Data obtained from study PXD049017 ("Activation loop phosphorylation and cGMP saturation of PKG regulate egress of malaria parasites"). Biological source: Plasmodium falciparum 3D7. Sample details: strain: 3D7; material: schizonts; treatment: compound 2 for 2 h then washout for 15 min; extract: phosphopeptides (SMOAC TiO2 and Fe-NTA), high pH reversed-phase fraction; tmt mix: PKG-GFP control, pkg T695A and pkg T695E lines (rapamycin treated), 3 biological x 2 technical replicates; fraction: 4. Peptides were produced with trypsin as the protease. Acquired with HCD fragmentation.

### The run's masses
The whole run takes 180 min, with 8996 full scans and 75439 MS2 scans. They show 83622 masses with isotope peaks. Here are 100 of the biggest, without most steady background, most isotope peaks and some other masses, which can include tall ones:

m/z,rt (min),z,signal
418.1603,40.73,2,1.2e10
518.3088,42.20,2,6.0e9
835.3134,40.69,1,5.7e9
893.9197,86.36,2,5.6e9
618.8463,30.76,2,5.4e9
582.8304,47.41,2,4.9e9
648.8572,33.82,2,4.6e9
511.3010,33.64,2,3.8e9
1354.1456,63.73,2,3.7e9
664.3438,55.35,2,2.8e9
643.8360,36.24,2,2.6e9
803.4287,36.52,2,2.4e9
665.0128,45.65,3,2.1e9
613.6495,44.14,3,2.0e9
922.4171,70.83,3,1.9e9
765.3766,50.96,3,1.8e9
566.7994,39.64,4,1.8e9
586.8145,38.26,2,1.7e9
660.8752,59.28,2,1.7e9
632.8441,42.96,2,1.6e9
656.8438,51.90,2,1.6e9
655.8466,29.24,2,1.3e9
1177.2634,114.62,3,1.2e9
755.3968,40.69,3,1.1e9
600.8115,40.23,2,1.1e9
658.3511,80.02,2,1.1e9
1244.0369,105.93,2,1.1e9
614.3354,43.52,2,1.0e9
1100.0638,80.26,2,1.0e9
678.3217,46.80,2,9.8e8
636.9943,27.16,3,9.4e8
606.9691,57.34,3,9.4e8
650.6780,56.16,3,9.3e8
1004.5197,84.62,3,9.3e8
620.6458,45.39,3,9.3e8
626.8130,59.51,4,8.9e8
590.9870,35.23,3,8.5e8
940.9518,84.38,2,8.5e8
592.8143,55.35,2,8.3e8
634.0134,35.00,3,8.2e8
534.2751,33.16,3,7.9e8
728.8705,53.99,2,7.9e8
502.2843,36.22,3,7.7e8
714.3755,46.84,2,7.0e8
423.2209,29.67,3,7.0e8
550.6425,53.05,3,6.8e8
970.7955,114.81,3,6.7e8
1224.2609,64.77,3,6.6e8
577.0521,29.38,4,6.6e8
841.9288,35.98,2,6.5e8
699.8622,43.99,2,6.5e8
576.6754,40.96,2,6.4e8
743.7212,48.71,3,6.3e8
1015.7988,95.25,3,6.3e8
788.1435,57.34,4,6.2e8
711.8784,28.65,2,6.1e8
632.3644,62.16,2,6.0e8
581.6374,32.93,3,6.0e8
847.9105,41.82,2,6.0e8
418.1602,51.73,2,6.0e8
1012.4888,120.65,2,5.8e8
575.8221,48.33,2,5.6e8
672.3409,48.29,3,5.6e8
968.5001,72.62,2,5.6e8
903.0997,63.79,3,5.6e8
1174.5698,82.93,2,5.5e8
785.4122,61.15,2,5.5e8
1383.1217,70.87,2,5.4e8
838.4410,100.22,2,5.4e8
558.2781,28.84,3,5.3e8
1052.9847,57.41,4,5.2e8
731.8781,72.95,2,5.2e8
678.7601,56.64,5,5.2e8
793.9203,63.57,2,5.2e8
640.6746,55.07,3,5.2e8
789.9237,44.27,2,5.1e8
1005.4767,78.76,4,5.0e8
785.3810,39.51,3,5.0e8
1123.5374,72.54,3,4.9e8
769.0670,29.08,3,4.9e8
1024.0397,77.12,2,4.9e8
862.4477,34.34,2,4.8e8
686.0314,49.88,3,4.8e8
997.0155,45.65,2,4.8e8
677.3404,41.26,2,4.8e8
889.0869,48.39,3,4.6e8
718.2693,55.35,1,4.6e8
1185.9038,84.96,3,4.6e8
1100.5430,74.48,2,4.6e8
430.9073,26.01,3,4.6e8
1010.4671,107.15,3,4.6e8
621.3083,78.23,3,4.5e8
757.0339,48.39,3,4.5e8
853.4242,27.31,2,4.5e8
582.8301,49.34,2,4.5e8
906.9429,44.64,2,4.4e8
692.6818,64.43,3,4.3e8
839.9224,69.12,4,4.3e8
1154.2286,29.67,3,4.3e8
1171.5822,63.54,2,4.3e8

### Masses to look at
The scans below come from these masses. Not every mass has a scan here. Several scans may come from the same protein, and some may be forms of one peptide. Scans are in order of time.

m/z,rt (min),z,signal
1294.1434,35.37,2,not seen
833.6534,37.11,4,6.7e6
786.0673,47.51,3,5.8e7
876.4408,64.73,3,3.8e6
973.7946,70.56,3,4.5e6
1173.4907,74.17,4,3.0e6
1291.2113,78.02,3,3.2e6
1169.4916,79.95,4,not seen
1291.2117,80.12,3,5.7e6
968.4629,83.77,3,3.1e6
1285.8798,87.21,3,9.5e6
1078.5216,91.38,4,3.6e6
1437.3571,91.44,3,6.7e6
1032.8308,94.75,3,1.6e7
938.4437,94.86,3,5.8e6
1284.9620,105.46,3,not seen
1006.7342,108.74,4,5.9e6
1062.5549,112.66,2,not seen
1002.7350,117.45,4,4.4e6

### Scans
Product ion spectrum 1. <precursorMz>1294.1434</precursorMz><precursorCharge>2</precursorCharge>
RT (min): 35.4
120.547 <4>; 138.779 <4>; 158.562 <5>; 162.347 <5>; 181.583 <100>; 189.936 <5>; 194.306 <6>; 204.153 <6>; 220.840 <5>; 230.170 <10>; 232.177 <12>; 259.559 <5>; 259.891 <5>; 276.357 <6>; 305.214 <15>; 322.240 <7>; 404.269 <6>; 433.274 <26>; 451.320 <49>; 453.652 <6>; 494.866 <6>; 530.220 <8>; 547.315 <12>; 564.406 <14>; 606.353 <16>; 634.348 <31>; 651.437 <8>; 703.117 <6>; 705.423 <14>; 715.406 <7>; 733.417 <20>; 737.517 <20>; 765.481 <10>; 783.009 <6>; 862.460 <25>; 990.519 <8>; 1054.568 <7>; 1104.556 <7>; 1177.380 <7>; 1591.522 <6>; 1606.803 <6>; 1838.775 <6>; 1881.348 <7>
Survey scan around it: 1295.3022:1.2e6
Ranked matches:
1. (tmtpro)-QNSVEQNNNSNSSDNSIK(tmtpro) (99%)
From: Serine repeat antigen 9 (PF3D7_0902800, Q8I3C0)
Labelled peaks: y1 (451.320), y2 (564.406), y3 (651.437), y4 (765.481), y7 (1054.568), b1 (433.274), b2 (547.315), b3 (634.348), b4 (733.417), b5 (862.460), b6 (990.519), b7 (1104.556), b4-H2O (715.406), a3 (606.353), a4 (705.423), tag ion (305.214)

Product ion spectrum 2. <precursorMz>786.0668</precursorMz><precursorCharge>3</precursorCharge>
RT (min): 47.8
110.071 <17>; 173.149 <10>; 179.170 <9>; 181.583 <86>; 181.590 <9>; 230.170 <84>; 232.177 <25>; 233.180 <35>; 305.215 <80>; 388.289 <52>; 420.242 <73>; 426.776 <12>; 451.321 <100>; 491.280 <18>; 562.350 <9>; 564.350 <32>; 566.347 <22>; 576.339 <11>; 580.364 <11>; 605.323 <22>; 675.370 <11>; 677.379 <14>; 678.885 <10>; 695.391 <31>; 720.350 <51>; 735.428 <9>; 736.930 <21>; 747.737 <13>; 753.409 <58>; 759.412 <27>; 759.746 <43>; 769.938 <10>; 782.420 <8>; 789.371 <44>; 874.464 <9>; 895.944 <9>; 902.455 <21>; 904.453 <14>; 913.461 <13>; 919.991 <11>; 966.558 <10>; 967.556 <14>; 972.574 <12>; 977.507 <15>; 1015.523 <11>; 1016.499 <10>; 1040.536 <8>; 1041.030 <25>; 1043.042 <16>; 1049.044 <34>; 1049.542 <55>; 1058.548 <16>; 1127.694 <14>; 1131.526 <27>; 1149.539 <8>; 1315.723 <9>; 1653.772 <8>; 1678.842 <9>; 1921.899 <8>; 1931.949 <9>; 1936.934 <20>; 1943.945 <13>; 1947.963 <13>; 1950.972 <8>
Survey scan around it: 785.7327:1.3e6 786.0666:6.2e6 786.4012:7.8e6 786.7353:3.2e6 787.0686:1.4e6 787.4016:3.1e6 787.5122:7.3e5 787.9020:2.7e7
Ranked matches:
1. (tmtpro)-DANDS(ph)INDK(tmtpro)EDK(tmtpro) (99%)
From: RNA helicase (PF3D7_0527900, A0A5K1K8X8)
Labelled peaks: y1 (451.321), y2 (566.347), y3 (695.391), y4 (1127.694), y4^2 (564.350), y6^2 (678.885), y7^2 (735.428), b1 (420.242), b2 (491.280), b3 (605.323), b4 (720.350), y3-H2O (677.379), y8-H3PO4^2 (769.938), y11-H3PO4^2 (919.991), b5-H3PO4 (789.371), b6-H3PO4 (902.455), b7-H3PO4 (1016.499), b8-H3PO4 (1131.526), b9-H3PO4^2 (782.420), b11-H3PO4^2 (904.453), prec-H3PO4^3 (753.409), int. K(tmtpro)E (562.350), tag ion (305.215)

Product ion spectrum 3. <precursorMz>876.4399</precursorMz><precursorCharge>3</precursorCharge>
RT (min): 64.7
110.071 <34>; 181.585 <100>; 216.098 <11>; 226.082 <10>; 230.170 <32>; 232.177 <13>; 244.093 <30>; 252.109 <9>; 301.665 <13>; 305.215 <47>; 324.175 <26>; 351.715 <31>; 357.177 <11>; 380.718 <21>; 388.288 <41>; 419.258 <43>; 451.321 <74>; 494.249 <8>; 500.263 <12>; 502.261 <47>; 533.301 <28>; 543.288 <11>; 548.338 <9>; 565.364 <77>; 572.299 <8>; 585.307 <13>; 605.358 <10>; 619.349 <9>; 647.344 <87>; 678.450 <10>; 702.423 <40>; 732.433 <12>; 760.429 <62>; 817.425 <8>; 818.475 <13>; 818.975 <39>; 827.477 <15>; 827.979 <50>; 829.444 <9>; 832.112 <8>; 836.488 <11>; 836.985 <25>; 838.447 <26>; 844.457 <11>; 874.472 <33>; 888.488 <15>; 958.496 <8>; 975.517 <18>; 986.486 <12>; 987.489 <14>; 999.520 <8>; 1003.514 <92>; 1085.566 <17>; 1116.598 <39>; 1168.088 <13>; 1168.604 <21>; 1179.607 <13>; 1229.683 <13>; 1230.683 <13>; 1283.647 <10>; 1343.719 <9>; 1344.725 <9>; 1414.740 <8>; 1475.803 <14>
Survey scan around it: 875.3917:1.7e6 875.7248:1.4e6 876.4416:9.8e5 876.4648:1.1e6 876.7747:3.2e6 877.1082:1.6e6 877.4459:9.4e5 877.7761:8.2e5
Ranked matches:
1. (tmtpro)-NNNINEIINTS(ph)QGEHNK(tmtpro) (98%)
From: Vacuolar fusion protein MON1, putative (PF3D7_1352800, Q8IDH2)
Labelled peaks: y1 (451.321), y2 (565.364), y3 (702.423), y3^2 (351.715), y5 (888.488), b1 (419.258), b2 (533.301), b3 (647.344), b4 (760.429), b5 (874.472), b6 (1003.514), b7 (1116.598), b8 (1229.683), b9 (1343.719), y2-NH3 (548.338), y6-NH3 (999.520), y6-NH3^2 (500.263), y7-H3PO4 (1085.566), y7-H3PO4^2 (543.288), b6-NH3 (986.486), a3 (619.349), a4 (732.433), a6 (975.517), int. NT (216.098), int. NE-H2O (226.082), int. NE (244.093), int. HN (252.109), int. INE (357.177), imm(H) (110.071), tag ion (305.215), b6-NH3 M+1 (987.489), b8 M+1 (1230.683), b9 M+1 (1344.725)

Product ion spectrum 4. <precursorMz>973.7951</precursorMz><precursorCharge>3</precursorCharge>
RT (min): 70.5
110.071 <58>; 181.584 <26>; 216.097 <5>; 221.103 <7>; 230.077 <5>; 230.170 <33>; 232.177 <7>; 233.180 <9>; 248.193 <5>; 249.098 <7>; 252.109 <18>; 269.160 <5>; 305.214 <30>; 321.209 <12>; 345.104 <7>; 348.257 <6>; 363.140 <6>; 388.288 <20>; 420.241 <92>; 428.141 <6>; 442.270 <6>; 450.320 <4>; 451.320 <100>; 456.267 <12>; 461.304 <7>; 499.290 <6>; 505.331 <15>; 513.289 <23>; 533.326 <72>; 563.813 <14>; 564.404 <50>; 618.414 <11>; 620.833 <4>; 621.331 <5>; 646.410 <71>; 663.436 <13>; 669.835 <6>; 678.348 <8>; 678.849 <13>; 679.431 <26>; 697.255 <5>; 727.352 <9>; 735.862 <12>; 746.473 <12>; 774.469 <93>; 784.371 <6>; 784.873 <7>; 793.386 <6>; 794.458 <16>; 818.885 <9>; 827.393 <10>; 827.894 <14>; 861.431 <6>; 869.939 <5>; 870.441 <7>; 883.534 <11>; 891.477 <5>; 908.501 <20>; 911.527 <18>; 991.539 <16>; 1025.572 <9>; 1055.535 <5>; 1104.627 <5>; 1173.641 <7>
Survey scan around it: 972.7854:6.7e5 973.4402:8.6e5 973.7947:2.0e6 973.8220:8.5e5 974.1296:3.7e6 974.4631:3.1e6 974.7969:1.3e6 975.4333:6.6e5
Ranked matches:
1. (tmtpro)-DIIQHNTNDDNS(ph)LM(ox)NDDIK(tmtpro) (99%)
From: Vacuolar fusion protein MON1, putative (PF3D7_1352800, Q8IDH2)
Labelled peaks: y1 (451.320), y2 (564.404), y3 (679.431), y4 (794.458), y5 (908.501), y6 (1055.535), b1 (420.241), b2 (533.326), b3 (646.410), b4 (774.469), b5 (911.527), b5^2 (456.267), b6 (1025.572), b6^2 (513.289), b7^2 (563.813), b8^2 (620.833), b9^2 (678.348), b10^2 (735.862), y5-NH3 (891.477), y6-CH4SO (991.539), y7-CH4SO (1104.627), b9-NH3^2 (669.835), b10-NH3^2 (727.352), b11-NH3^2 (784.371), b12-H3PO4^2 (827.393), a2 (505.331), a3 (618.414), a4 (746.473), a5 (883.534), int. NT (216.097), int. ND (230.077), int. HN (252.109), int. NDD (345.104), imm(H) (110.071), tag ion (305.214), b8^2 M+1 (621.331), b9^2 M+1 (678.849), b11-NH3^2 M+1 (784.873), b12-H3PO4^2 M+1 (827.894)

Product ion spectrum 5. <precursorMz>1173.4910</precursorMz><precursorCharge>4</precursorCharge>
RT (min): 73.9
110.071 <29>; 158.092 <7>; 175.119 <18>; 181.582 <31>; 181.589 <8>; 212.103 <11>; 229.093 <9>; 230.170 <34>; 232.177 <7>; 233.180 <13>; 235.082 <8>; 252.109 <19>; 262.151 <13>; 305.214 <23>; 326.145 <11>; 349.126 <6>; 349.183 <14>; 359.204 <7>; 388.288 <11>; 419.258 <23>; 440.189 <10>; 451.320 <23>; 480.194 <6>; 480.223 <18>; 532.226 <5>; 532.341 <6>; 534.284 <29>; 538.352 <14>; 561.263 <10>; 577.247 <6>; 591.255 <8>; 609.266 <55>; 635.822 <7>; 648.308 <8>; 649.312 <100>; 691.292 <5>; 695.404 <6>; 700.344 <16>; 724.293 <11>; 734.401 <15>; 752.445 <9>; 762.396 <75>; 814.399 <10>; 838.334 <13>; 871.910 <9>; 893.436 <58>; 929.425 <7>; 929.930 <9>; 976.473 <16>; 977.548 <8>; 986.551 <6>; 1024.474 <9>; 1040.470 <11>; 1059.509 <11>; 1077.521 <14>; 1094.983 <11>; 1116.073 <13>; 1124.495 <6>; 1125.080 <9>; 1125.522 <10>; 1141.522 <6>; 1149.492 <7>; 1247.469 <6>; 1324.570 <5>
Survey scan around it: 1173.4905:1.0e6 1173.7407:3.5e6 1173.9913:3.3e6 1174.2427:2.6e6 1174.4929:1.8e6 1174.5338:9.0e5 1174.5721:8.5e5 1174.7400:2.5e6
Ranked matches:
1. (tmtpro)-NDDIMM(ox)TPNNNHNNNTEDFS(ph)DDDLDEK(tmtpro)NDEMSSR (85%)
2. (tmtpro)-NDDIMM(ox)TPNNNHNNNT(ph)EDFSDDDLDEK(tmtpro)NDEMSSR (10%)
Positional isomers that this scan does not fully resolve.
From: Transportin (PF3D7_0627700, C6KTB3)
Labelled peaks for the first candidate: y1 (175.119), y2 (262.151), y3 (349.183), y4 (480.223), y5 (609.266), y6 (724.293), y7 (838.334), y8^2 (635.822), y9^2 (700.344), y11^2 (814.399), y12^2 (871.910), y13^2 (929.425), b1 (419.258), b2 (534.284), b3 (649.312), b4 (762.396), b5 (893.436), b6 (1040.470), b7 (1141.522), y1-NH3 (158.092), y5-H2O (591.255), y16-H3PO4^2 (1094.983), y20-H3PO4^2 (1324.570), b6-CH4SO (976.473), b7-CH4SO (1077.521), b7-NH3 (1124.495), a4 (734.401), int. PN (212.103), int. NN (229.093), int. NH (252.109), int. PNN (326.145), int. PNNN (440.189), int. NNNH (480.194), int. PNNNH (577.247), int. PNNNHN (691.292), imm(H) (110.071), tag ion (305.214), y13^2 M+1 (929.930)

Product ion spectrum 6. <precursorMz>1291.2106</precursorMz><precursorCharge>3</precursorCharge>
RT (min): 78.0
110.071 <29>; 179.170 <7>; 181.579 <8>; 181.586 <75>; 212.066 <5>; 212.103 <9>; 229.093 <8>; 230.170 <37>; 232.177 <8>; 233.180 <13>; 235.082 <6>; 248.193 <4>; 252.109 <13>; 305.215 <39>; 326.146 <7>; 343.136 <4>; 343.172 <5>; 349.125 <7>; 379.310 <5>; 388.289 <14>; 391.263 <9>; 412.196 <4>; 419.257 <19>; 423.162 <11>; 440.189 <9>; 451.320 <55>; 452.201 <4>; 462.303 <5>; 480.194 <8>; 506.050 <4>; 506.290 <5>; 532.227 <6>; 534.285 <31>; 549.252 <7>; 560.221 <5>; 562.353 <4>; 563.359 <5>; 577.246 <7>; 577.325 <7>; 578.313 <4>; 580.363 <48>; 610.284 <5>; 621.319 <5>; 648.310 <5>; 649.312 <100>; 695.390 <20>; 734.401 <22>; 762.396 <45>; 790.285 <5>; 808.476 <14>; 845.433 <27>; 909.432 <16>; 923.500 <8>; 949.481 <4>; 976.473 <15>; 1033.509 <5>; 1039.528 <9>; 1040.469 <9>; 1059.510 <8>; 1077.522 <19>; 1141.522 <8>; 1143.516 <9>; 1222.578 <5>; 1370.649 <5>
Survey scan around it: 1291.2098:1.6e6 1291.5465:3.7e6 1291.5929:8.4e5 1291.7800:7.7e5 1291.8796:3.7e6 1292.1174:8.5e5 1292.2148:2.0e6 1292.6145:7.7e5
Against scan 5, this peptide measures about 819.32 Da lighter. Recurring here: that scan's b1, b2, b3, b4, b6 and b7.
Ranked matches:
1. (tmtpro)-NDDIM(ox)MTPNNNHNNNTEDFS(ph)DDDLDEK(tmtpro) (80%)
2. (tmtpro)-NDDIM(ox)MTPNNNHNNNT(ph)EDFSDDDLDEK(tmtpro) (10%)
3. (tmtpro)-NDDIM(ox)MT(ph)PNNNHNNNTEDFSDDDLDEK(tmtpro) (5%)
Positional isomers that this scan does not fully resolve.
From: Transportin (PF3D7_0627700, C6KTB3)
Labelled peaks for the first candidate: y1 (451.320), y2 (580.363), y3 (695.390), y4 (808.476), y5 (923.500), b1 (419.257), b2 (534.285), b3 (649.312), b4 (762.396), b5 (909.432), b6 (1040.469), b7 (1141.522), y2-H2O (562.353), y8-H3PO4 (1222.578), b5-CH4SO (845.433), b6-CH4SO (976.473), b7-CH4SO (1077.522), a1 (391.263), a2 (506.290), a3 (621.319), a4 (734.401), int. PN (212.103), int. NN (229.093), int. NH (252.109), int. PNN (326.146), int. NNN (343.136), int. PNNN (440.189), int. NNNH (480.194), int. PNNNH (577.246), imm(H) (110.071), tag ion (305.215)

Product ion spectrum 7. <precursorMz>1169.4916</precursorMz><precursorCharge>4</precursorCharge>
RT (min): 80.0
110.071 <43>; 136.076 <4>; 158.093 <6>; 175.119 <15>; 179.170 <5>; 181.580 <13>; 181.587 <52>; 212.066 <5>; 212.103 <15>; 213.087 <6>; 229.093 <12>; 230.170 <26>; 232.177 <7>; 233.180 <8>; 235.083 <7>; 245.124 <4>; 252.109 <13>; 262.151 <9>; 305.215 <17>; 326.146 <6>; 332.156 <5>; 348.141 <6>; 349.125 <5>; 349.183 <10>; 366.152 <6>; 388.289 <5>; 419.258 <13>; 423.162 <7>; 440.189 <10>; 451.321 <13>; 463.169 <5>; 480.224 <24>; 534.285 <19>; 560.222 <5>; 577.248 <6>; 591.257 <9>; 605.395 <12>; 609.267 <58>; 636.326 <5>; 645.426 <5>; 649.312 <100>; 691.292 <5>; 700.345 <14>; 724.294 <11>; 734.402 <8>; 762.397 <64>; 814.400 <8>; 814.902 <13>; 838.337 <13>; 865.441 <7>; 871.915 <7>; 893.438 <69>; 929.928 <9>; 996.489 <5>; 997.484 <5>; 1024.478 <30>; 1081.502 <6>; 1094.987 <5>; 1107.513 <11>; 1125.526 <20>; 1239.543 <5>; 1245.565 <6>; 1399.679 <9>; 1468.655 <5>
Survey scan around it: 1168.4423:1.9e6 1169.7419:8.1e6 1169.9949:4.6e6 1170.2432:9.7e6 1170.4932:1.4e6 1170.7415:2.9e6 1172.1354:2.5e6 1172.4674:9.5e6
Against scan 5, this peptide measures about 16.00 Da lighter. Recurring here: scan 5's y3, y4, y5, y6, y7, y9^2, y11^2 and y12^2. Moved by the same mass: that scan's b6 to 1024.478, b7 to 1125.526.
Ranked matches:
1. (tmtpro)-NDDIMMTPNNNHNNNTEDFS(ph)DDDLDEK(tmtpro)NDEMSSR (90%)
2. (tmtpro)-NDDIMMTPNNNHNNNT(ph)EDFSDDDLDEK(tmtpro)NDEMSSR (10%)
Positional isomers that this scan does not fully resolve.
From: Transportin (PF3D7_0627700, C6KTB3)
Labelled peaks for the first candidate: y1 (175.119), y2 (262.151), y3 (349.183), y4 (480.224), y5 (609.267), y6 (724.294), y7 (838.337), y9 (1399.679), y9^2 (700.345), y11^2 (814.400), y12^2 (871.915), b1 (419.258), b2 (534.285), b3 (649.312), b4 (762.397), b5 (893.438), b6 (1024.478), b7 (1125.526), y1-NH3 (158.093), y2-NH3 (245.124), y3-NH3 (332.156), y5-H2O (591.257), y16-H3PO4^2 (1094.987), b7-H2O (1107.513), a4 (734.402), a5 (865.441), a6 (996.489), int. PN (212.103), int. NN (229.093), int. NH (252.109), int. PNN (326.146), int. NNH (366.152), int. PNNN (440.189), int. PNNNH (577.248), int. PNNNHN (691.292), imm(H) (110.071), tag ion (305.215), y11^2 M+1 (814.902), a6 M+1 (997.484)

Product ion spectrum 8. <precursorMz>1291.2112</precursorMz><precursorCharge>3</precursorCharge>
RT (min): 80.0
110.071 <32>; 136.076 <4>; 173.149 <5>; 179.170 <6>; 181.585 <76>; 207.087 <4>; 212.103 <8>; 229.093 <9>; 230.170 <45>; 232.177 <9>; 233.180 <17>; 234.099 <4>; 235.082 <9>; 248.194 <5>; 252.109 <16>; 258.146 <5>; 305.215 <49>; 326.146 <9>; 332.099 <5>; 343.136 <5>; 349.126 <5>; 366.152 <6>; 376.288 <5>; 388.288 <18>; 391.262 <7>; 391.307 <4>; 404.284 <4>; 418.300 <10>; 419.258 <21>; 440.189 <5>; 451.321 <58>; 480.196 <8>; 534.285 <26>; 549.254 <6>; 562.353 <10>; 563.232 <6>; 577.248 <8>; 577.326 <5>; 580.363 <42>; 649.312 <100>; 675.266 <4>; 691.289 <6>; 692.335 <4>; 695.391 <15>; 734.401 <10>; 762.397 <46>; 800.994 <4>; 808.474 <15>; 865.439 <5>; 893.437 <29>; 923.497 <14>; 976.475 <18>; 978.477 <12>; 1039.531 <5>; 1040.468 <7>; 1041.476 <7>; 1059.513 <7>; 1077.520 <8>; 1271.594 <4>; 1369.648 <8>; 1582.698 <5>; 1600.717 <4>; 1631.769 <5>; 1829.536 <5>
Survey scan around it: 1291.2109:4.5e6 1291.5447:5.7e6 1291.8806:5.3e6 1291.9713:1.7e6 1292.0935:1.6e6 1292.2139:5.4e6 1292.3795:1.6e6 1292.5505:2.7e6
Ranked matches:
1. (tmtpro)-NDDIMM(ox)T(ph)PNNNHNNNTEDFSDDDLDEK(tmtpro) (45%)
2. (tmtpro)-NDDIMM(ox)TPNNNHNNNTEDFS(ph)DDDLDEK(tmtpro) (45%)
3. none of these (10%)
Positional isomers that this scan does not fully resolve.
From: Transportin (PF3D7_0627700, C6KTB3)
Labelled peaks for the first candidate: y1 (451.321), y2 (580.363), y3 (695.391), y4 (808.474), y5 (923.497), b1 (419.258), b2 (534.285), b3 (649.312), b4 (762.397), b5 (893.437), b6 (1040.468), y2-H2O (562.353), y9-H2O (1369.648), b6-CH4SO (976.475), a1 (391.262), a4 (734.401), a5 (865.439), int. PN (212.103), int. NN (229.093), int. NH (252.109), int. PNN (326.146), int. NNN (343.136), int. NNH (366.152), int. PNNN (440.189), int. NNNH (480.196), int. PNNNH (577.248), int. PNNNHN (691.289), imm(H) (110.071), tag ion (305.215), b6 M+1 (1041.476)

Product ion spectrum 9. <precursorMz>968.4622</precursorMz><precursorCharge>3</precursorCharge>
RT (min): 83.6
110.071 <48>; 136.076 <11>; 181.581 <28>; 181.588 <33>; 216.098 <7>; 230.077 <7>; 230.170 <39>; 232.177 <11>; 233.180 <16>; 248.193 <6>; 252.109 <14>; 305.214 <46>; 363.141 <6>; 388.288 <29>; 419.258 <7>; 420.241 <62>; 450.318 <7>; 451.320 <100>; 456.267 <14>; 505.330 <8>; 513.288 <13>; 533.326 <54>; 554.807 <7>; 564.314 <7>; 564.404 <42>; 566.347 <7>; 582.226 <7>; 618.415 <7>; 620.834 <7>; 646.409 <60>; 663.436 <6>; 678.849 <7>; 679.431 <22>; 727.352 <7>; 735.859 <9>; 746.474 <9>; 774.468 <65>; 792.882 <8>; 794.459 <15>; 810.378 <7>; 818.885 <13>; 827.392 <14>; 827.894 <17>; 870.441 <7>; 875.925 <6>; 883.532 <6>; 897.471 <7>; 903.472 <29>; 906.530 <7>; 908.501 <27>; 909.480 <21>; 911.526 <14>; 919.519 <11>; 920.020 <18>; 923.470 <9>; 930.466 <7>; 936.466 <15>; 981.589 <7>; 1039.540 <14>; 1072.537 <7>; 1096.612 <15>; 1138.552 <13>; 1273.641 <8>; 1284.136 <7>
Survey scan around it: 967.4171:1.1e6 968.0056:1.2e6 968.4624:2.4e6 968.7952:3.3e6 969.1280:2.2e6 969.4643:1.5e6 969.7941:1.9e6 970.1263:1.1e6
Compared with scan 4, the neutral mass is about 16.00 Da lighter. Shared peaks include that scan's b6^2, b8^2, b10^2, y1, y2, y3, y4 and y5. Moved by the same mass: that scan's y6 to 1039.540.
Ranked matches:
1. (tmtpro)-DIIQHNTNDDNS(ph)LMNDDIK(tmtpro) (98%)
From: Vacuolar fusion protein MON1, putative (PF3D7_1352800, Q8IDH2)
Labelled peaks: y1 (451.320), y2 (564.404), y3 (679.431), y4 (794.459), y5 (908.501), y6 (1039.540), b1 (420.241), b2 (533.326), b3 (646.409), b4 (774.468), b5 (911.526), b5^2 (456.267), b6^2 (513.288), b8^2 (620.834), b10^2 (735.859), b11^2 (792.882), b7-H2O^2 (554.807), b10-NH3^2 (727.352), b12-H3PO4^2 (827.392), a2 (505.330), a3 (618.415), a4 (746.474), a5 (883.532), int. NT (216.098), int. ND (230.077), int. HN (252.109), imm(H) (110.071), tag ion (305.214), b12-H3PO4^2 M+1 (827.894)

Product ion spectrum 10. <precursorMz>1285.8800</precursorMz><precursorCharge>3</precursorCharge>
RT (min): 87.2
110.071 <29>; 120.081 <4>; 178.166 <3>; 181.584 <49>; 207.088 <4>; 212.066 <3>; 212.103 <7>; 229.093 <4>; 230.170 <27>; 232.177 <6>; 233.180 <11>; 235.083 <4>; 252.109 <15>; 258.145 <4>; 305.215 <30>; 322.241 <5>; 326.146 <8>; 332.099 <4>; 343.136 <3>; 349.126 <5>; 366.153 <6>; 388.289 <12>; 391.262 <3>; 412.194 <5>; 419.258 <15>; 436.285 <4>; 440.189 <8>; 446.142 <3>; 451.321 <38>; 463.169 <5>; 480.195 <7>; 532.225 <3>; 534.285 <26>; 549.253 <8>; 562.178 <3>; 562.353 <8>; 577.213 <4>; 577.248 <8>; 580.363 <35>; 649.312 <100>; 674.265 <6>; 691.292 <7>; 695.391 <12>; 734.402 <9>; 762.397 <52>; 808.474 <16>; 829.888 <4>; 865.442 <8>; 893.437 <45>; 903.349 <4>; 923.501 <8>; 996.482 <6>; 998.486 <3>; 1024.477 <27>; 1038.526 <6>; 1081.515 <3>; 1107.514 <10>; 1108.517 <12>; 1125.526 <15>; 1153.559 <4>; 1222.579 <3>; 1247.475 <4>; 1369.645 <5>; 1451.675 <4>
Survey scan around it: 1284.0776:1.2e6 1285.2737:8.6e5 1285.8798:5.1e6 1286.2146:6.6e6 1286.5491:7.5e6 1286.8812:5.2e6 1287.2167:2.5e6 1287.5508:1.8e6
Compared with scan 7, this peptide measures about 819.32 Da lighter. Recurring here: scan 7's b1, b2, b3, b4, b5, b6 and b7. Moved by the same mass: scan 7's y9 to 580.363 (y2 here).
Ranked matches:
1. (tmtpro)-NDDIMMTPNNNHNNNTEDFS(ph)DDDLDEK(tmtpro) (95%)
From: Transportin (PF3D7_0627700, C6KTB3)
Labelled peaks: y1 (451.321), y2 (580.363), y3 (695.391), y4 (808.474), y5 (923.501), y6 (1038.526), y7 (1153.559), b1 (419.258), b2 (534.285), b3 (649.312), b4 (762.397), b5 (893.437), b6 (1024.477), b7 (1125.526), b8 (1222.579), y2-H2O (562.353), y9-H3PO4 (1369.645), b7-H2O (1107.514), a1 (391.262), a4 (734.402), a5 (865.442), a6 (996.482), int. PN (212.103), int. NN (229.093), int. NH (252.109), int. PNN (326.146), int. NNN (343.136), int. NNH (366.153), int. PNNN (440.189), int. NNNH (480.195), int. PNNNH (577.248), int. PNNNHN (691.292), imm(H) (110.071), imm(F) (120.081), tag ion (305.215), b7-H2O M+1 (1108.517)

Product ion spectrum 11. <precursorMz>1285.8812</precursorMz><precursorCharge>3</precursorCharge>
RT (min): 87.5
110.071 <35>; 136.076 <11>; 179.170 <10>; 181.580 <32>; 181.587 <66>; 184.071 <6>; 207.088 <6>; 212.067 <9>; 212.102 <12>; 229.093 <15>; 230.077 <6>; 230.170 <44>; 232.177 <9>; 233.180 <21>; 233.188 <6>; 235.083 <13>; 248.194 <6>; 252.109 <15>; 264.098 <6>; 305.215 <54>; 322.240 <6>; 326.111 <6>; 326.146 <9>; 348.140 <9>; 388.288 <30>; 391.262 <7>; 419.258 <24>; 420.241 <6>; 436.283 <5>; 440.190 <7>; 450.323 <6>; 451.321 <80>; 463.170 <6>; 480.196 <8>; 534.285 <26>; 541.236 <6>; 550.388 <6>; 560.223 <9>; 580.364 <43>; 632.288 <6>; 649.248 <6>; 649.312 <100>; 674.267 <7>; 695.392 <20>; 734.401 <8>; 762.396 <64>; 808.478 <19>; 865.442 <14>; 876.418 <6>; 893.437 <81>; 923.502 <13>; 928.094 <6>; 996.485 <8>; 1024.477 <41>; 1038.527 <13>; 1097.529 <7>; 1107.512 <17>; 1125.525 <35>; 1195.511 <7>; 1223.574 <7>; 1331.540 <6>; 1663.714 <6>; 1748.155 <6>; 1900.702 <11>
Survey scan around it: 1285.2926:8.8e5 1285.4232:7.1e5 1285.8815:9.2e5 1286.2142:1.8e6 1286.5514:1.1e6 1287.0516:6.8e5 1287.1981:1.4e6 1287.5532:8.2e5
The same precursor as scan 10 and at about the same time. Recurring here: that scan's b6, b7, y1, y2, y3, y4, y5 and y6.
Ranked matches:
1. (tmtpro)-NDDIMMTPNNNHNNNTEDFS(ph)DDDLDEK(tmtpro) (65%)
2. (tmtpro)-NDDIMMTPNNNHNNNT(ph)EDFSDDDLDEK(tmtpro) (30%)
Positional isomers that this scan does not fully resolve.
From: Transportin (PF3D7_0627700, C6KTB3)
Labelled peaks for the first candidate: y1 (451.321), y2 (580.364), y3 (695.392), y4 (808.478), y5 (923.502), y6 (1038.527), b1 (419.258), b2 (534.285), b3 (649.312), b4 (762.396), b5 (893.437), b6 (1024.477), b7 (1125.525), b3-NH3 (632.288), b5-NH3 (876.418), b7-H2O (1107.512), a1 (391.262), a4 (734.401), a5 (865.442), a6 (996.485), a7 (1097.529), int. PN (212.102), int. NN (229.093), int. NH (252.109), int. PNN (326.146), int. PNNN (440.190), int. NNNH (480.196), imm(H) (110.071), tag ion (305.215)

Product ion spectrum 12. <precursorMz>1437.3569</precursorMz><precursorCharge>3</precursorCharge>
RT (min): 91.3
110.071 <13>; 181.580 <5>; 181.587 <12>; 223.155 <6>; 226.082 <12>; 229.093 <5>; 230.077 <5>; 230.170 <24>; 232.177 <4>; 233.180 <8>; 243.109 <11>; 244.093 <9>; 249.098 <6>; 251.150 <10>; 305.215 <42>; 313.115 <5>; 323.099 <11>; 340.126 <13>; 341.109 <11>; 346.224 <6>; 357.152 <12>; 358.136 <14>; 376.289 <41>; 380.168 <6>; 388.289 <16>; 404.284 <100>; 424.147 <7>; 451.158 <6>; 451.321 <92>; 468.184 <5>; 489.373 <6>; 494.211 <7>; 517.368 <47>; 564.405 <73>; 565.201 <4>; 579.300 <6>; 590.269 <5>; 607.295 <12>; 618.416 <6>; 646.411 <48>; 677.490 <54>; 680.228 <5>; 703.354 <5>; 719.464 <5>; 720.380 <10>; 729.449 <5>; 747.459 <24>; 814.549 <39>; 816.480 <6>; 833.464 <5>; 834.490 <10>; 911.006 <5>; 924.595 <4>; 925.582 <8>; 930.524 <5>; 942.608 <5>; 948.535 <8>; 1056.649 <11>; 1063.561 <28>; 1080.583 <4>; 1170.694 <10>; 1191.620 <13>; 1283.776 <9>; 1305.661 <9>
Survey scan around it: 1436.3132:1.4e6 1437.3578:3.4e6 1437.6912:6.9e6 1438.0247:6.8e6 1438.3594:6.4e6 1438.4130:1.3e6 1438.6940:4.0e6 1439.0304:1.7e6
Ranked matches:
1. (tmtpro)-VIETSNDQNQNNQNDQNDQQS(ph)DILNNQHLLK(tmtpro) (99%)
From: Uncharacterized protein (PF3D7_0616300, C6KT04)
Labelled peaks: y1 (451.321), y2 (564.405), y3 (677.490), y4 (814.549), y5 (942.608), y6 (1056.649), y7 (1170.694), y8 (1283.776), b1 (404.284), b2 (517.368), b3 (646.411), b4 (747.459), b5 (834.490), b6 (948.535), b7 (1063.561), b8 (1191.620), b9 (1305.661), y5-NH3 (925.582), b4-H2O (729.449), b5-H2O (816.480), b6-H2O (930.524), a1 (376.289), a2 (489.373), a3 (618.416), a4 (719.464), int. HL-CO (223.155), int. NN (229.093), int. ND (230.077), int. QN (243.109), int. DQ (244.093), int. HL (251.150), int. NQN (357.152), int. NDQ (358.136), int. NQH (380.168), int. NNQH (494.211), imm(H) (110.071), tag ion (305.215)

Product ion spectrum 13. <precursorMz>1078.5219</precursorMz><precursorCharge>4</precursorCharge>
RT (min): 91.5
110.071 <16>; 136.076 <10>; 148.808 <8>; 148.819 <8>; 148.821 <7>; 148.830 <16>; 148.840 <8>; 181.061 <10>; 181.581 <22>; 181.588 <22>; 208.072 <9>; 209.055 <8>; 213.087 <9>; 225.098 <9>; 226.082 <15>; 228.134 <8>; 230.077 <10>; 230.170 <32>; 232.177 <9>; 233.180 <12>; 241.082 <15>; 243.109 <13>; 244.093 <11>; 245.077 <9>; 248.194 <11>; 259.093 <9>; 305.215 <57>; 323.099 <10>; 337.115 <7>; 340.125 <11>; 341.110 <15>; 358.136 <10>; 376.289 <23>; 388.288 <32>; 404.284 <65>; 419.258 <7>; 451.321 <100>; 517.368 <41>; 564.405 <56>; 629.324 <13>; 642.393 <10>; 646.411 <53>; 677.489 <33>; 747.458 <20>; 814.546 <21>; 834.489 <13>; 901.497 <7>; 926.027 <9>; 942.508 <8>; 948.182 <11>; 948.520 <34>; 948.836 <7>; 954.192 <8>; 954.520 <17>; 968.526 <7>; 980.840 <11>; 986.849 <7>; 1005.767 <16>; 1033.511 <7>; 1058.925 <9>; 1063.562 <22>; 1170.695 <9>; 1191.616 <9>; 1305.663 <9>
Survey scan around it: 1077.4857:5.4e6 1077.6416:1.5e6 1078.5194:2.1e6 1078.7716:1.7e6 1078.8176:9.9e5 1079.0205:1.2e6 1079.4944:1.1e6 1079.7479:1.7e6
Ranked matches:
1. (tmtpro)-VIETSNDQNQNNQNDQNDQQS(ph)DILNNQHLLK(tmtpro) isolated at M+1 (80%)
2. none of these (20%)
From: Uncharacterized protein (PF3D7_0616300, C6KT04), if the peptide is right
Labelled peaks: y1 (451.321), y2 (564.405), y3 (677.489), y4 (814.546), y7 (1170.695), y8^2 (642.393), b1 (404.284), b2 (517.368), b3 (646.411), b4 (747.458), b5 (834.489), b7 (1063.562), b8 (1191.616), b9 (1305.663), a1 (376.289), int. LN (228.134), int. ND (230.077), int. QN (243.109), int. DQ (244.093), int. NDQ (358.136), imm(H) (110.071), tag ion (305.215)

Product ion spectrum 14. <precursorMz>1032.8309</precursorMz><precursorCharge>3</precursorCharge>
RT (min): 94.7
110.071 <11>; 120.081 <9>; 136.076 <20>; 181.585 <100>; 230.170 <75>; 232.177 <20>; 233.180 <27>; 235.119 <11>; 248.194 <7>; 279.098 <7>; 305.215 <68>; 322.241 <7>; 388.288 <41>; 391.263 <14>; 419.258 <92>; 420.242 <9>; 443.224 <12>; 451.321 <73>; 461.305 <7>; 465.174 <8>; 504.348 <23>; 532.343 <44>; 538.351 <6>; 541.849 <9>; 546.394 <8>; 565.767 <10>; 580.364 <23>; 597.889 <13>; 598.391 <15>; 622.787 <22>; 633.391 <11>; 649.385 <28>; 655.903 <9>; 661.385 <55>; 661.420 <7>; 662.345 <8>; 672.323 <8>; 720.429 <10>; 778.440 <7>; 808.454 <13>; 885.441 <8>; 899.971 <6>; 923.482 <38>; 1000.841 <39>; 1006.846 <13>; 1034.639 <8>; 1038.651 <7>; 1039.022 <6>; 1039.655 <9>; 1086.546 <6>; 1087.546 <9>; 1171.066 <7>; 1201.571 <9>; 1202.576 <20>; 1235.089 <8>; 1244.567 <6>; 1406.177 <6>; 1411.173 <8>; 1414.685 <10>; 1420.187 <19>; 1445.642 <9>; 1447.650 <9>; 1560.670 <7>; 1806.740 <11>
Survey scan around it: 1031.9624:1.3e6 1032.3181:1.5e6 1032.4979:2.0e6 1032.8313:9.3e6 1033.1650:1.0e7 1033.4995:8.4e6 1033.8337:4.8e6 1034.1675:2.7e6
Ranked matches:
1. (tmtpro)-NIEFDYDEDDEDLK(tmtpro)S(ph)EK(tmtpro) (99%)
From: Vacuolar fusion protein MON1, putative (PF3D7_1352800, Q8IDH2)
Labelled peaks: y1 (451.321), y2 (580.364), b1 (419.258), b2 (532.343), b3 (661.385), b4 (808.454), b5 (923.482), b6 (1086.546), b7 (1201.571), b9 (1445.642), b10 (1560.670), y3-H3PO4 (649.385), y5-H3PO4^2 (597.889), a1 (391.263), a2 (504.348), a3 (633.391), int. DLK(tmtpro) (661.420), imm(F) (120.081), imm(Y) (136.076), tag ion (305.215), y5-H3PO4^2 M+1 (598.391)

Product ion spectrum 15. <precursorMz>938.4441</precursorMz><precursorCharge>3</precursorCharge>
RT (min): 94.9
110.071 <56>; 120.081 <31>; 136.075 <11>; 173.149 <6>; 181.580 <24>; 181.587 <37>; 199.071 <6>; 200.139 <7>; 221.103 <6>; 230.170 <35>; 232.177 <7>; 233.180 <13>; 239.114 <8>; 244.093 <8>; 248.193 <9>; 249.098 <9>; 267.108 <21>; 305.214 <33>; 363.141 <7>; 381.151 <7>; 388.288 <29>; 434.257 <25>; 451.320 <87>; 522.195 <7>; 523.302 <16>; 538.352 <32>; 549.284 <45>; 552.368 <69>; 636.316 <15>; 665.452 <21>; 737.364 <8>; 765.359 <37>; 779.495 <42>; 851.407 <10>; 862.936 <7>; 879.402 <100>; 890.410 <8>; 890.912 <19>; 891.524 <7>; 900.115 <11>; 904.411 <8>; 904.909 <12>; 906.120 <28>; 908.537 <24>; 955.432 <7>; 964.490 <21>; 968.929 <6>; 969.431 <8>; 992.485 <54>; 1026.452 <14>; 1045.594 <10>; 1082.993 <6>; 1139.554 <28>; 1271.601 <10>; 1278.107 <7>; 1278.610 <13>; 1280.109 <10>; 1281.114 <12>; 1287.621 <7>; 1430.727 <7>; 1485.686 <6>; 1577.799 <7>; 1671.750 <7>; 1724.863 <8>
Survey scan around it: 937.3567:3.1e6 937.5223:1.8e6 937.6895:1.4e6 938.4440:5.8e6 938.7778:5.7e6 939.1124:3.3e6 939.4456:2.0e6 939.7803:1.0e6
Ranked matches:
1. (tmtpro)-EDSENIFFS(ph)EGEHENLTK(tmtpro) (99%)
From: Vacuolar fusion protein MON1, putative (PF3D7_1352800, Q8IDH2)
Labelled peaks: y1 (451.320), y2 (552.368), y3 (665.452), y4 (779.495), y5 (908.537), y6 (1045.594), y6^2 (523.302), b1 (434.257), b2 (549.284), b3 (636.316), b4 (765.359), b5 (879.402), b6 (992.485), b7 (1139.554), b13-H3PO4^2 (904.411), b14-H3PO4^2 (968.929), a4 (737.364), a5 (851.407), a6 (964.490), int. EH-CO (239.114), int. EN (244.093), int. EH-H2O (249.098), int. EH (267.108), int. HEN-H2O (363.141), int. HEN (381.151), imm(H) (110.071), imm(F) (120.081), tag ion (305.214), b13-H3PO4^2 M+1 (904.909), b14-H3PO4^2 M+1 (969.431)

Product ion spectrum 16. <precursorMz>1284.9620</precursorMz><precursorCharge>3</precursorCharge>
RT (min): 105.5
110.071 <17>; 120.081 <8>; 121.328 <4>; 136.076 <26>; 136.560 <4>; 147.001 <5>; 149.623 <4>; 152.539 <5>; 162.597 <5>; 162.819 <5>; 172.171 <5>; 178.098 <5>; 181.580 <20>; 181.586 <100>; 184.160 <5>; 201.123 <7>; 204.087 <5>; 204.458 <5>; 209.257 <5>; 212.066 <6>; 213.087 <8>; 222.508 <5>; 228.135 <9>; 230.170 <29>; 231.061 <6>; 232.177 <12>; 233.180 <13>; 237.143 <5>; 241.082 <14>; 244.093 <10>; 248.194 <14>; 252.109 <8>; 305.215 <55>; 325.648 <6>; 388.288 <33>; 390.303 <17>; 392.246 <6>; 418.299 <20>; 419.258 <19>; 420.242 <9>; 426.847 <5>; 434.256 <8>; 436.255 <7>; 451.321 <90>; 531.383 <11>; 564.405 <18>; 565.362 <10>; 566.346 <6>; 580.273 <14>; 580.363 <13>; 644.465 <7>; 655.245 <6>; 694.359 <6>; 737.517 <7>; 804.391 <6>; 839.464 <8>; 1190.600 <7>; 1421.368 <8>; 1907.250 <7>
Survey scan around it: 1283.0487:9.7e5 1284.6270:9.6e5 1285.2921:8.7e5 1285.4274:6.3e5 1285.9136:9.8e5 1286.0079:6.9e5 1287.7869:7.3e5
Ranked matches: unidentified

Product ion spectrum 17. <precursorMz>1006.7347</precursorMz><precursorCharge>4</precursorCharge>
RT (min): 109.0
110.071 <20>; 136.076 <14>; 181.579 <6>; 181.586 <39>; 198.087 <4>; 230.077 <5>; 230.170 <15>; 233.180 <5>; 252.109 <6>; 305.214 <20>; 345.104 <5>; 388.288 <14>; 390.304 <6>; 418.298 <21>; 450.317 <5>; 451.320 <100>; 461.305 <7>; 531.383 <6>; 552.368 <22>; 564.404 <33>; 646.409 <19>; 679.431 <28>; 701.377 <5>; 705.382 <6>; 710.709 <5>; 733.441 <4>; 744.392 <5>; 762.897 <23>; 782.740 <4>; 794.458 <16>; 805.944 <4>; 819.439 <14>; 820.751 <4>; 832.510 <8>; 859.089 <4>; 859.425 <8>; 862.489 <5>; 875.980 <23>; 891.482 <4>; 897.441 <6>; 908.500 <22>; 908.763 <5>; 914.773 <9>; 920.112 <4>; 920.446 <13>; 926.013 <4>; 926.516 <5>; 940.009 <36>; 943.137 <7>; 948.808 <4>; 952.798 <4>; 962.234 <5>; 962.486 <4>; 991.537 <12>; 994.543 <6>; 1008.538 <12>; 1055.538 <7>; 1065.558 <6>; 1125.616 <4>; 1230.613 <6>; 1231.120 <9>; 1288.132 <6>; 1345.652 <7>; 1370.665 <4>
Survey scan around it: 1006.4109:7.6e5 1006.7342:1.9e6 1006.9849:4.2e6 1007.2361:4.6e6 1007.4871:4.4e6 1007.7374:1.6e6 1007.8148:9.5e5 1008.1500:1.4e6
Relative to scan 4, the neutral mass is about 1104.55 Da heavier. Shared peaks include scan 4's y1, y2, y3, y4, y5 and y6. Moved by the same mass, divided by the ion's charge: that scan's b5^2 to 1008.538 (b14^2 here), b6^2 to 1065.558 (b15^2 here), b9^2 to 1230.613 (b18^2 here), b10^2 to 1288.132 (b19^2 here).
Ranked matches:
1. (tmtpro)-LIDSVYEERDIIQHNTNDDNS(ph)LM(ox)NDDIK(tmtpro) (98%)
From: Vacuolar fusion protein MON1, putative (PF3D7_1352800, Q8IDH2)
Labelled peaks: y1 (451.320), y2 (564.404), y3 (679.431), y4 (794.458), y5 (908.500), y6 (1055.538), b1 (418.298), b2 (531.383), b3 (646.409), b4 (733.441), b5 (832.510), b9^2 (705.382), b10^2 (762.897), b11^2 (819.439), b12^2 (875.980), b13^2 (940.009), b14^2 (1008.538), b15^2 (1065.558), b15^3 (710.709), b16^3 (744.392), b18^2 (1230.613), b18^3 (820.751), b19^2 (1288.132), b19^3 (859.089), y5-NH3 (891.482), y6-CH4SO (991.537), a1 (390.304), int. ND (230.077), int. HN (252.109), int. NDD (345.104), imm(H) (110.071), imm(Y) (136.076), tag ion (305.214), b19^3 M+1 (859.425), b18^2 M+1 (1231.120)

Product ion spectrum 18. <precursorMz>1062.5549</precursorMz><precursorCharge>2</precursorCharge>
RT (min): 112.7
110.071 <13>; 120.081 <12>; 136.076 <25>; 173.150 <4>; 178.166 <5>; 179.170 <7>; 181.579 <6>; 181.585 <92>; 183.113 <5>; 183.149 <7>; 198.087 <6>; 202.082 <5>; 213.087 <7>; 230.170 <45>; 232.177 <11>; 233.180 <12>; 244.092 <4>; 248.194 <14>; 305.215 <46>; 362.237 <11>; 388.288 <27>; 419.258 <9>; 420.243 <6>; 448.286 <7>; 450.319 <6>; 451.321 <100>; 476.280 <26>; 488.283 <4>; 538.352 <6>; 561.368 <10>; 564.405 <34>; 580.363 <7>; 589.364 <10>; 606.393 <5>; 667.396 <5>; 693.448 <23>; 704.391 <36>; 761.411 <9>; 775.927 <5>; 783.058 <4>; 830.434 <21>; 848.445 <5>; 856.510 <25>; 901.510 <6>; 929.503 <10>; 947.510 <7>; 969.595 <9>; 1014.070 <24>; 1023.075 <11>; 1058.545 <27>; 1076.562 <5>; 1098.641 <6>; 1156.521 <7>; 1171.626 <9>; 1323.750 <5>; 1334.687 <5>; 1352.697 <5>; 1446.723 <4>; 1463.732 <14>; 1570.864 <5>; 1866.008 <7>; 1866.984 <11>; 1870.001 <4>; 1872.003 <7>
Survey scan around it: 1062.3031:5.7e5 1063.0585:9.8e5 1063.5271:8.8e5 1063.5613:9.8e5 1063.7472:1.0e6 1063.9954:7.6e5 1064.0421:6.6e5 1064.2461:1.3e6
Ranked matches: not identified

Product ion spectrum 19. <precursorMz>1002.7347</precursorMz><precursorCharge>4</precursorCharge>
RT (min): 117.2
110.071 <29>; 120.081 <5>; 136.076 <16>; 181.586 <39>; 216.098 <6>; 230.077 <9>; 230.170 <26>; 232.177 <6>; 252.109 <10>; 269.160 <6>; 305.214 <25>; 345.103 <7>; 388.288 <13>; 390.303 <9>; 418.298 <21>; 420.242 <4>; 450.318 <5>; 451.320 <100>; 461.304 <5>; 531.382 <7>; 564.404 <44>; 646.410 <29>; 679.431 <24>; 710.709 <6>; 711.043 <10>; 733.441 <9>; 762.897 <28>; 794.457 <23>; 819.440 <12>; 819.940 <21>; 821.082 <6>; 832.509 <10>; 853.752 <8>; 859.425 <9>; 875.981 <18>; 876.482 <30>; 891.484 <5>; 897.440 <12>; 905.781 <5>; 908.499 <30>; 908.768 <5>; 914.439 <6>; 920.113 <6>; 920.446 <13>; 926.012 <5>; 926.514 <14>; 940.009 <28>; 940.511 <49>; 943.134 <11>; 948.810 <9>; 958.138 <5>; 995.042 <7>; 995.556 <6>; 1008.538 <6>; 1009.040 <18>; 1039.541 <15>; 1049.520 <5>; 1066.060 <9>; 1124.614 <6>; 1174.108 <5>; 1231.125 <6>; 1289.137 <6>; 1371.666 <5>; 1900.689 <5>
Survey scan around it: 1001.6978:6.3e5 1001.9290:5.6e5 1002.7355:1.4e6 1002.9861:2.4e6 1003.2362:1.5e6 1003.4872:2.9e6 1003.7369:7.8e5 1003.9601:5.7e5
Compared with scan 17, the neutral mass is about 16.00 Da lighter. Shared peaks include that scan's b13^2, b14^2, b15^3, y1, y2, y3, y4 and y5. Moved by the same mass: scan 17's y6 to 1039.541.
Ranked matches:
1. (tmtpro)-LIDSVYEERDIIQHNTNDDNS(ph)LMNDDIK(tmtpro) (60%)
2. (tmtpro)-LIDSVYEERDIIQHNT(ph)NDDNSLMNDDIK(tmtpro) (40%)
Positional isomers that this scan does not fully resolve.
From: Vacuolar fusion protein MON1, putative (PF3D7_1352800, Q8IDH2)
Labelled peaks for the first candidate: y1 (451.320), y2 (564.404), y3 (679.431), y4 (794.457), y5 (908.499), y6 (1039.541), b1 (418.298), b2 (531.382), b3 (646.410), b4 (733.441), b5 (832.509), b7 (1124.614), b10^2 (762.897), b11^2 (819.440), b12^2 (875.981), b13^2 (940.009), b14^2 (1008.538), b15^3 (710.709), a1 (390.303), int. NT (216.098), int. ND (230.077), int. HN (252.109), int. NDD (345.103), imm(H) (110.071), imm(Y) (136.076), tag ion (305.214), b15^3 M+1 (711.043), b11^2 M+1 (819.940), b12^2 M+1 (876.482), b13^2 M+1 (940.511)

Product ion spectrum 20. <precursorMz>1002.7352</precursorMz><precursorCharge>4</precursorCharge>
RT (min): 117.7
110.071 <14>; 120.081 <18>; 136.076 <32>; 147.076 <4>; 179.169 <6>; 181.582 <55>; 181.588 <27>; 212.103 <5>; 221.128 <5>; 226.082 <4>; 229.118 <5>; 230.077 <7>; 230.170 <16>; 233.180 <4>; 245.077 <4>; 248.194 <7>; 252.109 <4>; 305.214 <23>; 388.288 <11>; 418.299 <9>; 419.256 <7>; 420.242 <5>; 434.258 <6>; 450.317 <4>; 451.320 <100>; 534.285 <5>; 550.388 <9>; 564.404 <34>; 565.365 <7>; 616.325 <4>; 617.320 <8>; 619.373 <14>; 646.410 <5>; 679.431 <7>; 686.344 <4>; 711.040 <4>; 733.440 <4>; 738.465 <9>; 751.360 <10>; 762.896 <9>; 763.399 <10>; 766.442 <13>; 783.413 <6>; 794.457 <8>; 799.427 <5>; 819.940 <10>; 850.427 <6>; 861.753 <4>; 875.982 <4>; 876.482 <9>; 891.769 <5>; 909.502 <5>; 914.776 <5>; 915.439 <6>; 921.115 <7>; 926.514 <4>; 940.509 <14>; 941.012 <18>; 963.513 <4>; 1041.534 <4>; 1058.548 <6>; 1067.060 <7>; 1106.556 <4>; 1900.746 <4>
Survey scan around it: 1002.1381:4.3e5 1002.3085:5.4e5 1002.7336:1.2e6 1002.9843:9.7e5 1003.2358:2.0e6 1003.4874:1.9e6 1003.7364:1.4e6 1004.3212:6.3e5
Against scan 17, this peptide measures about 16.00 Da lighter. Shared peaks include that scan's b3, b4, b10^2, b12^2, y1, y2, y3 and y4.
Ranked matches:
1. (tmtpro)-LIDSVYEERDIIQHNTNDDNS(ph)LMNDDIK(tmtpro) (60%)
2. (tmtpro)-LIDSVYEERDIIQHNT(ph)NDDNSLMNDDIK(tmtpro) (30%)
Positional isomers that this scan does not fully resolve.
From: Vacuolar fusion protein MON1, putative (PF3D7_1352800, Q8IDH2)
Labelled peaks for the first candidate: y1 (451.320), y2 (564.404), y3 (679.431), y4 (794.457), b1 (418.299), b3 (646.410), b4 (733.440), b10^2 (762.896), b12^2 (875.982), imm(H) (110.071), imm(Y) (136.076), tag ion (305.214), b10^2 M+1 (763.399)

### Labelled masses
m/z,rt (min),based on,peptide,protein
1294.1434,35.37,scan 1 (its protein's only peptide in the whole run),(tmtpro)-QNSVEQNNNSNSSDNSIK(tmtpro),Serine repeat antigen 9 (Q8I3C0) (rests on one peptide)
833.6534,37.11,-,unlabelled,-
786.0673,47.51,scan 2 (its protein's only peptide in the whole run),(tmtpro)-DANDS(ph)INDK(tmtpro)EDK(tmtpro),RNA helicase (A0A5K1K8X8) (rests on one peptide)
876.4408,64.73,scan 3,(tmtpro)-NNNINEIINTS(ph)QGEHNK(tmtpro),"Vacuolar fusion protein MON1, putative (Q8IDH2)"
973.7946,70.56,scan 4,(tmtpro)-DIIQHNTNDDNS(ph)LM(ox)NDDIK(tmtpro),"Vacuolar fusion protein MON1, putative (Q8IDH2)"
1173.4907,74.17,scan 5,(tmtpro)-NDDIMM(ox)TPNNNHNNNTEDFS(ph)DDDLDEK(tmtpro)NDEMSSR (site uncertain),Transportin (C6KTB3)
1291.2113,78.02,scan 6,(tmtpro)-NDDIM(ox)MTPNNNHNNNTEDFS(ph)DDDLDEK(tmtpro) (site uncertain),Transportin (C6KTB3)
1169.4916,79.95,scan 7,(tmtpro)-NDDIMMTPNNNHNNNTEDFS(ph)DDDLDEK(tmtpro)NDEMSSR (site uncertain),Transportin (C6KTB3)
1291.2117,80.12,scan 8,(tmtpro)-NDDIMM(ox)T(ph)PNNNHNNNTEDFSDDDLDEK(tmtpro) (site uncertain),Transportin (C6KTB3)
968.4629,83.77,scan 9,(tmtpro)-DIIQHNTNDDNS(ph)LMNDDIK(tmtpro),"Vacuolar fusion protein MON1, putative (Q8IDH2)"
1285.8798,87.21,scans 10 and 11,(tmtpro)-NDDIMMTPNNNHNNNTEDFS(ph)DDDLDEK(tmtpro),Transportin (C6KTB3)
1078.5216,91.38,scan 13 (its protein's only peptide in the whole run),(tmtpro)-VIETSNDQNQNNQNDQNDQQS(ph)DILNNQHLLK(tmtpro) isolated at M+1 (uncertain),"Uncharacterized protein (C6KT04), if the peptide is right (rests on one peptide)"
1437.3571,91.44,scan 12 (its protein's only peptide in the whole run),(tmtpro)-VIETSNDQNQNNQNDQNDQQS(ph)DILNNQHLLK(tmtpro),Uncharacterized protein (C6KT04) (rests on one peptide)
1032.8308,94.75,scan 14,(tmtpro)-NIEFDYDEDDEDLK(tmtpro)S(ph)EK(tmtpro),"Vacuolar fusion protein MON1, putative (Q8IDH2)"
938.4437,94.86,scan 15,(tmtpro)-EDSENIFFS(ph)EGEHENLTK(tmtpro),"Vacuolar fusion protein MON1, putative (Q8IDH2)"
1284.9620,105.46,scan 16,unlabelled,-
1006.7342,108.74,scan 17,(tmtpro)-LIDSVYEERDIIQHNTNDDNS(ph)LM(ox)NDDIK(tmtpro),"Vacuolar fusion protein MON1, putative (Q8IDH2)"
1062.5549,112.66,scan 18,unlabelled,-
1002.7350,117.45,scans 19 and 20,(tmtpro)-LIDSVYEERDIIQHNTNDDNS(ph)LMNDDIK(tmtpro) (site uncertain),"Vacuolar fusion protein MON1, putative (Q8IDH2)"

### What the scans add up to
- Scans 3, 4, 9, 14, 15, 17, 19 and 20: 5 peptides of Vacuolar fusion protein MON1, putative (PF3D7_1352800, Q8IDH2). These scans cover residues 31-58, 269-286, 319-335 and 409-425 of its 884 residues.
- Scans 5, 6, 7, 8, 10 and 11: 2 peptides of Transportin (PF3D7_0627700, C6KTB3). These scans cover residues 487-520 of its 1147 residues.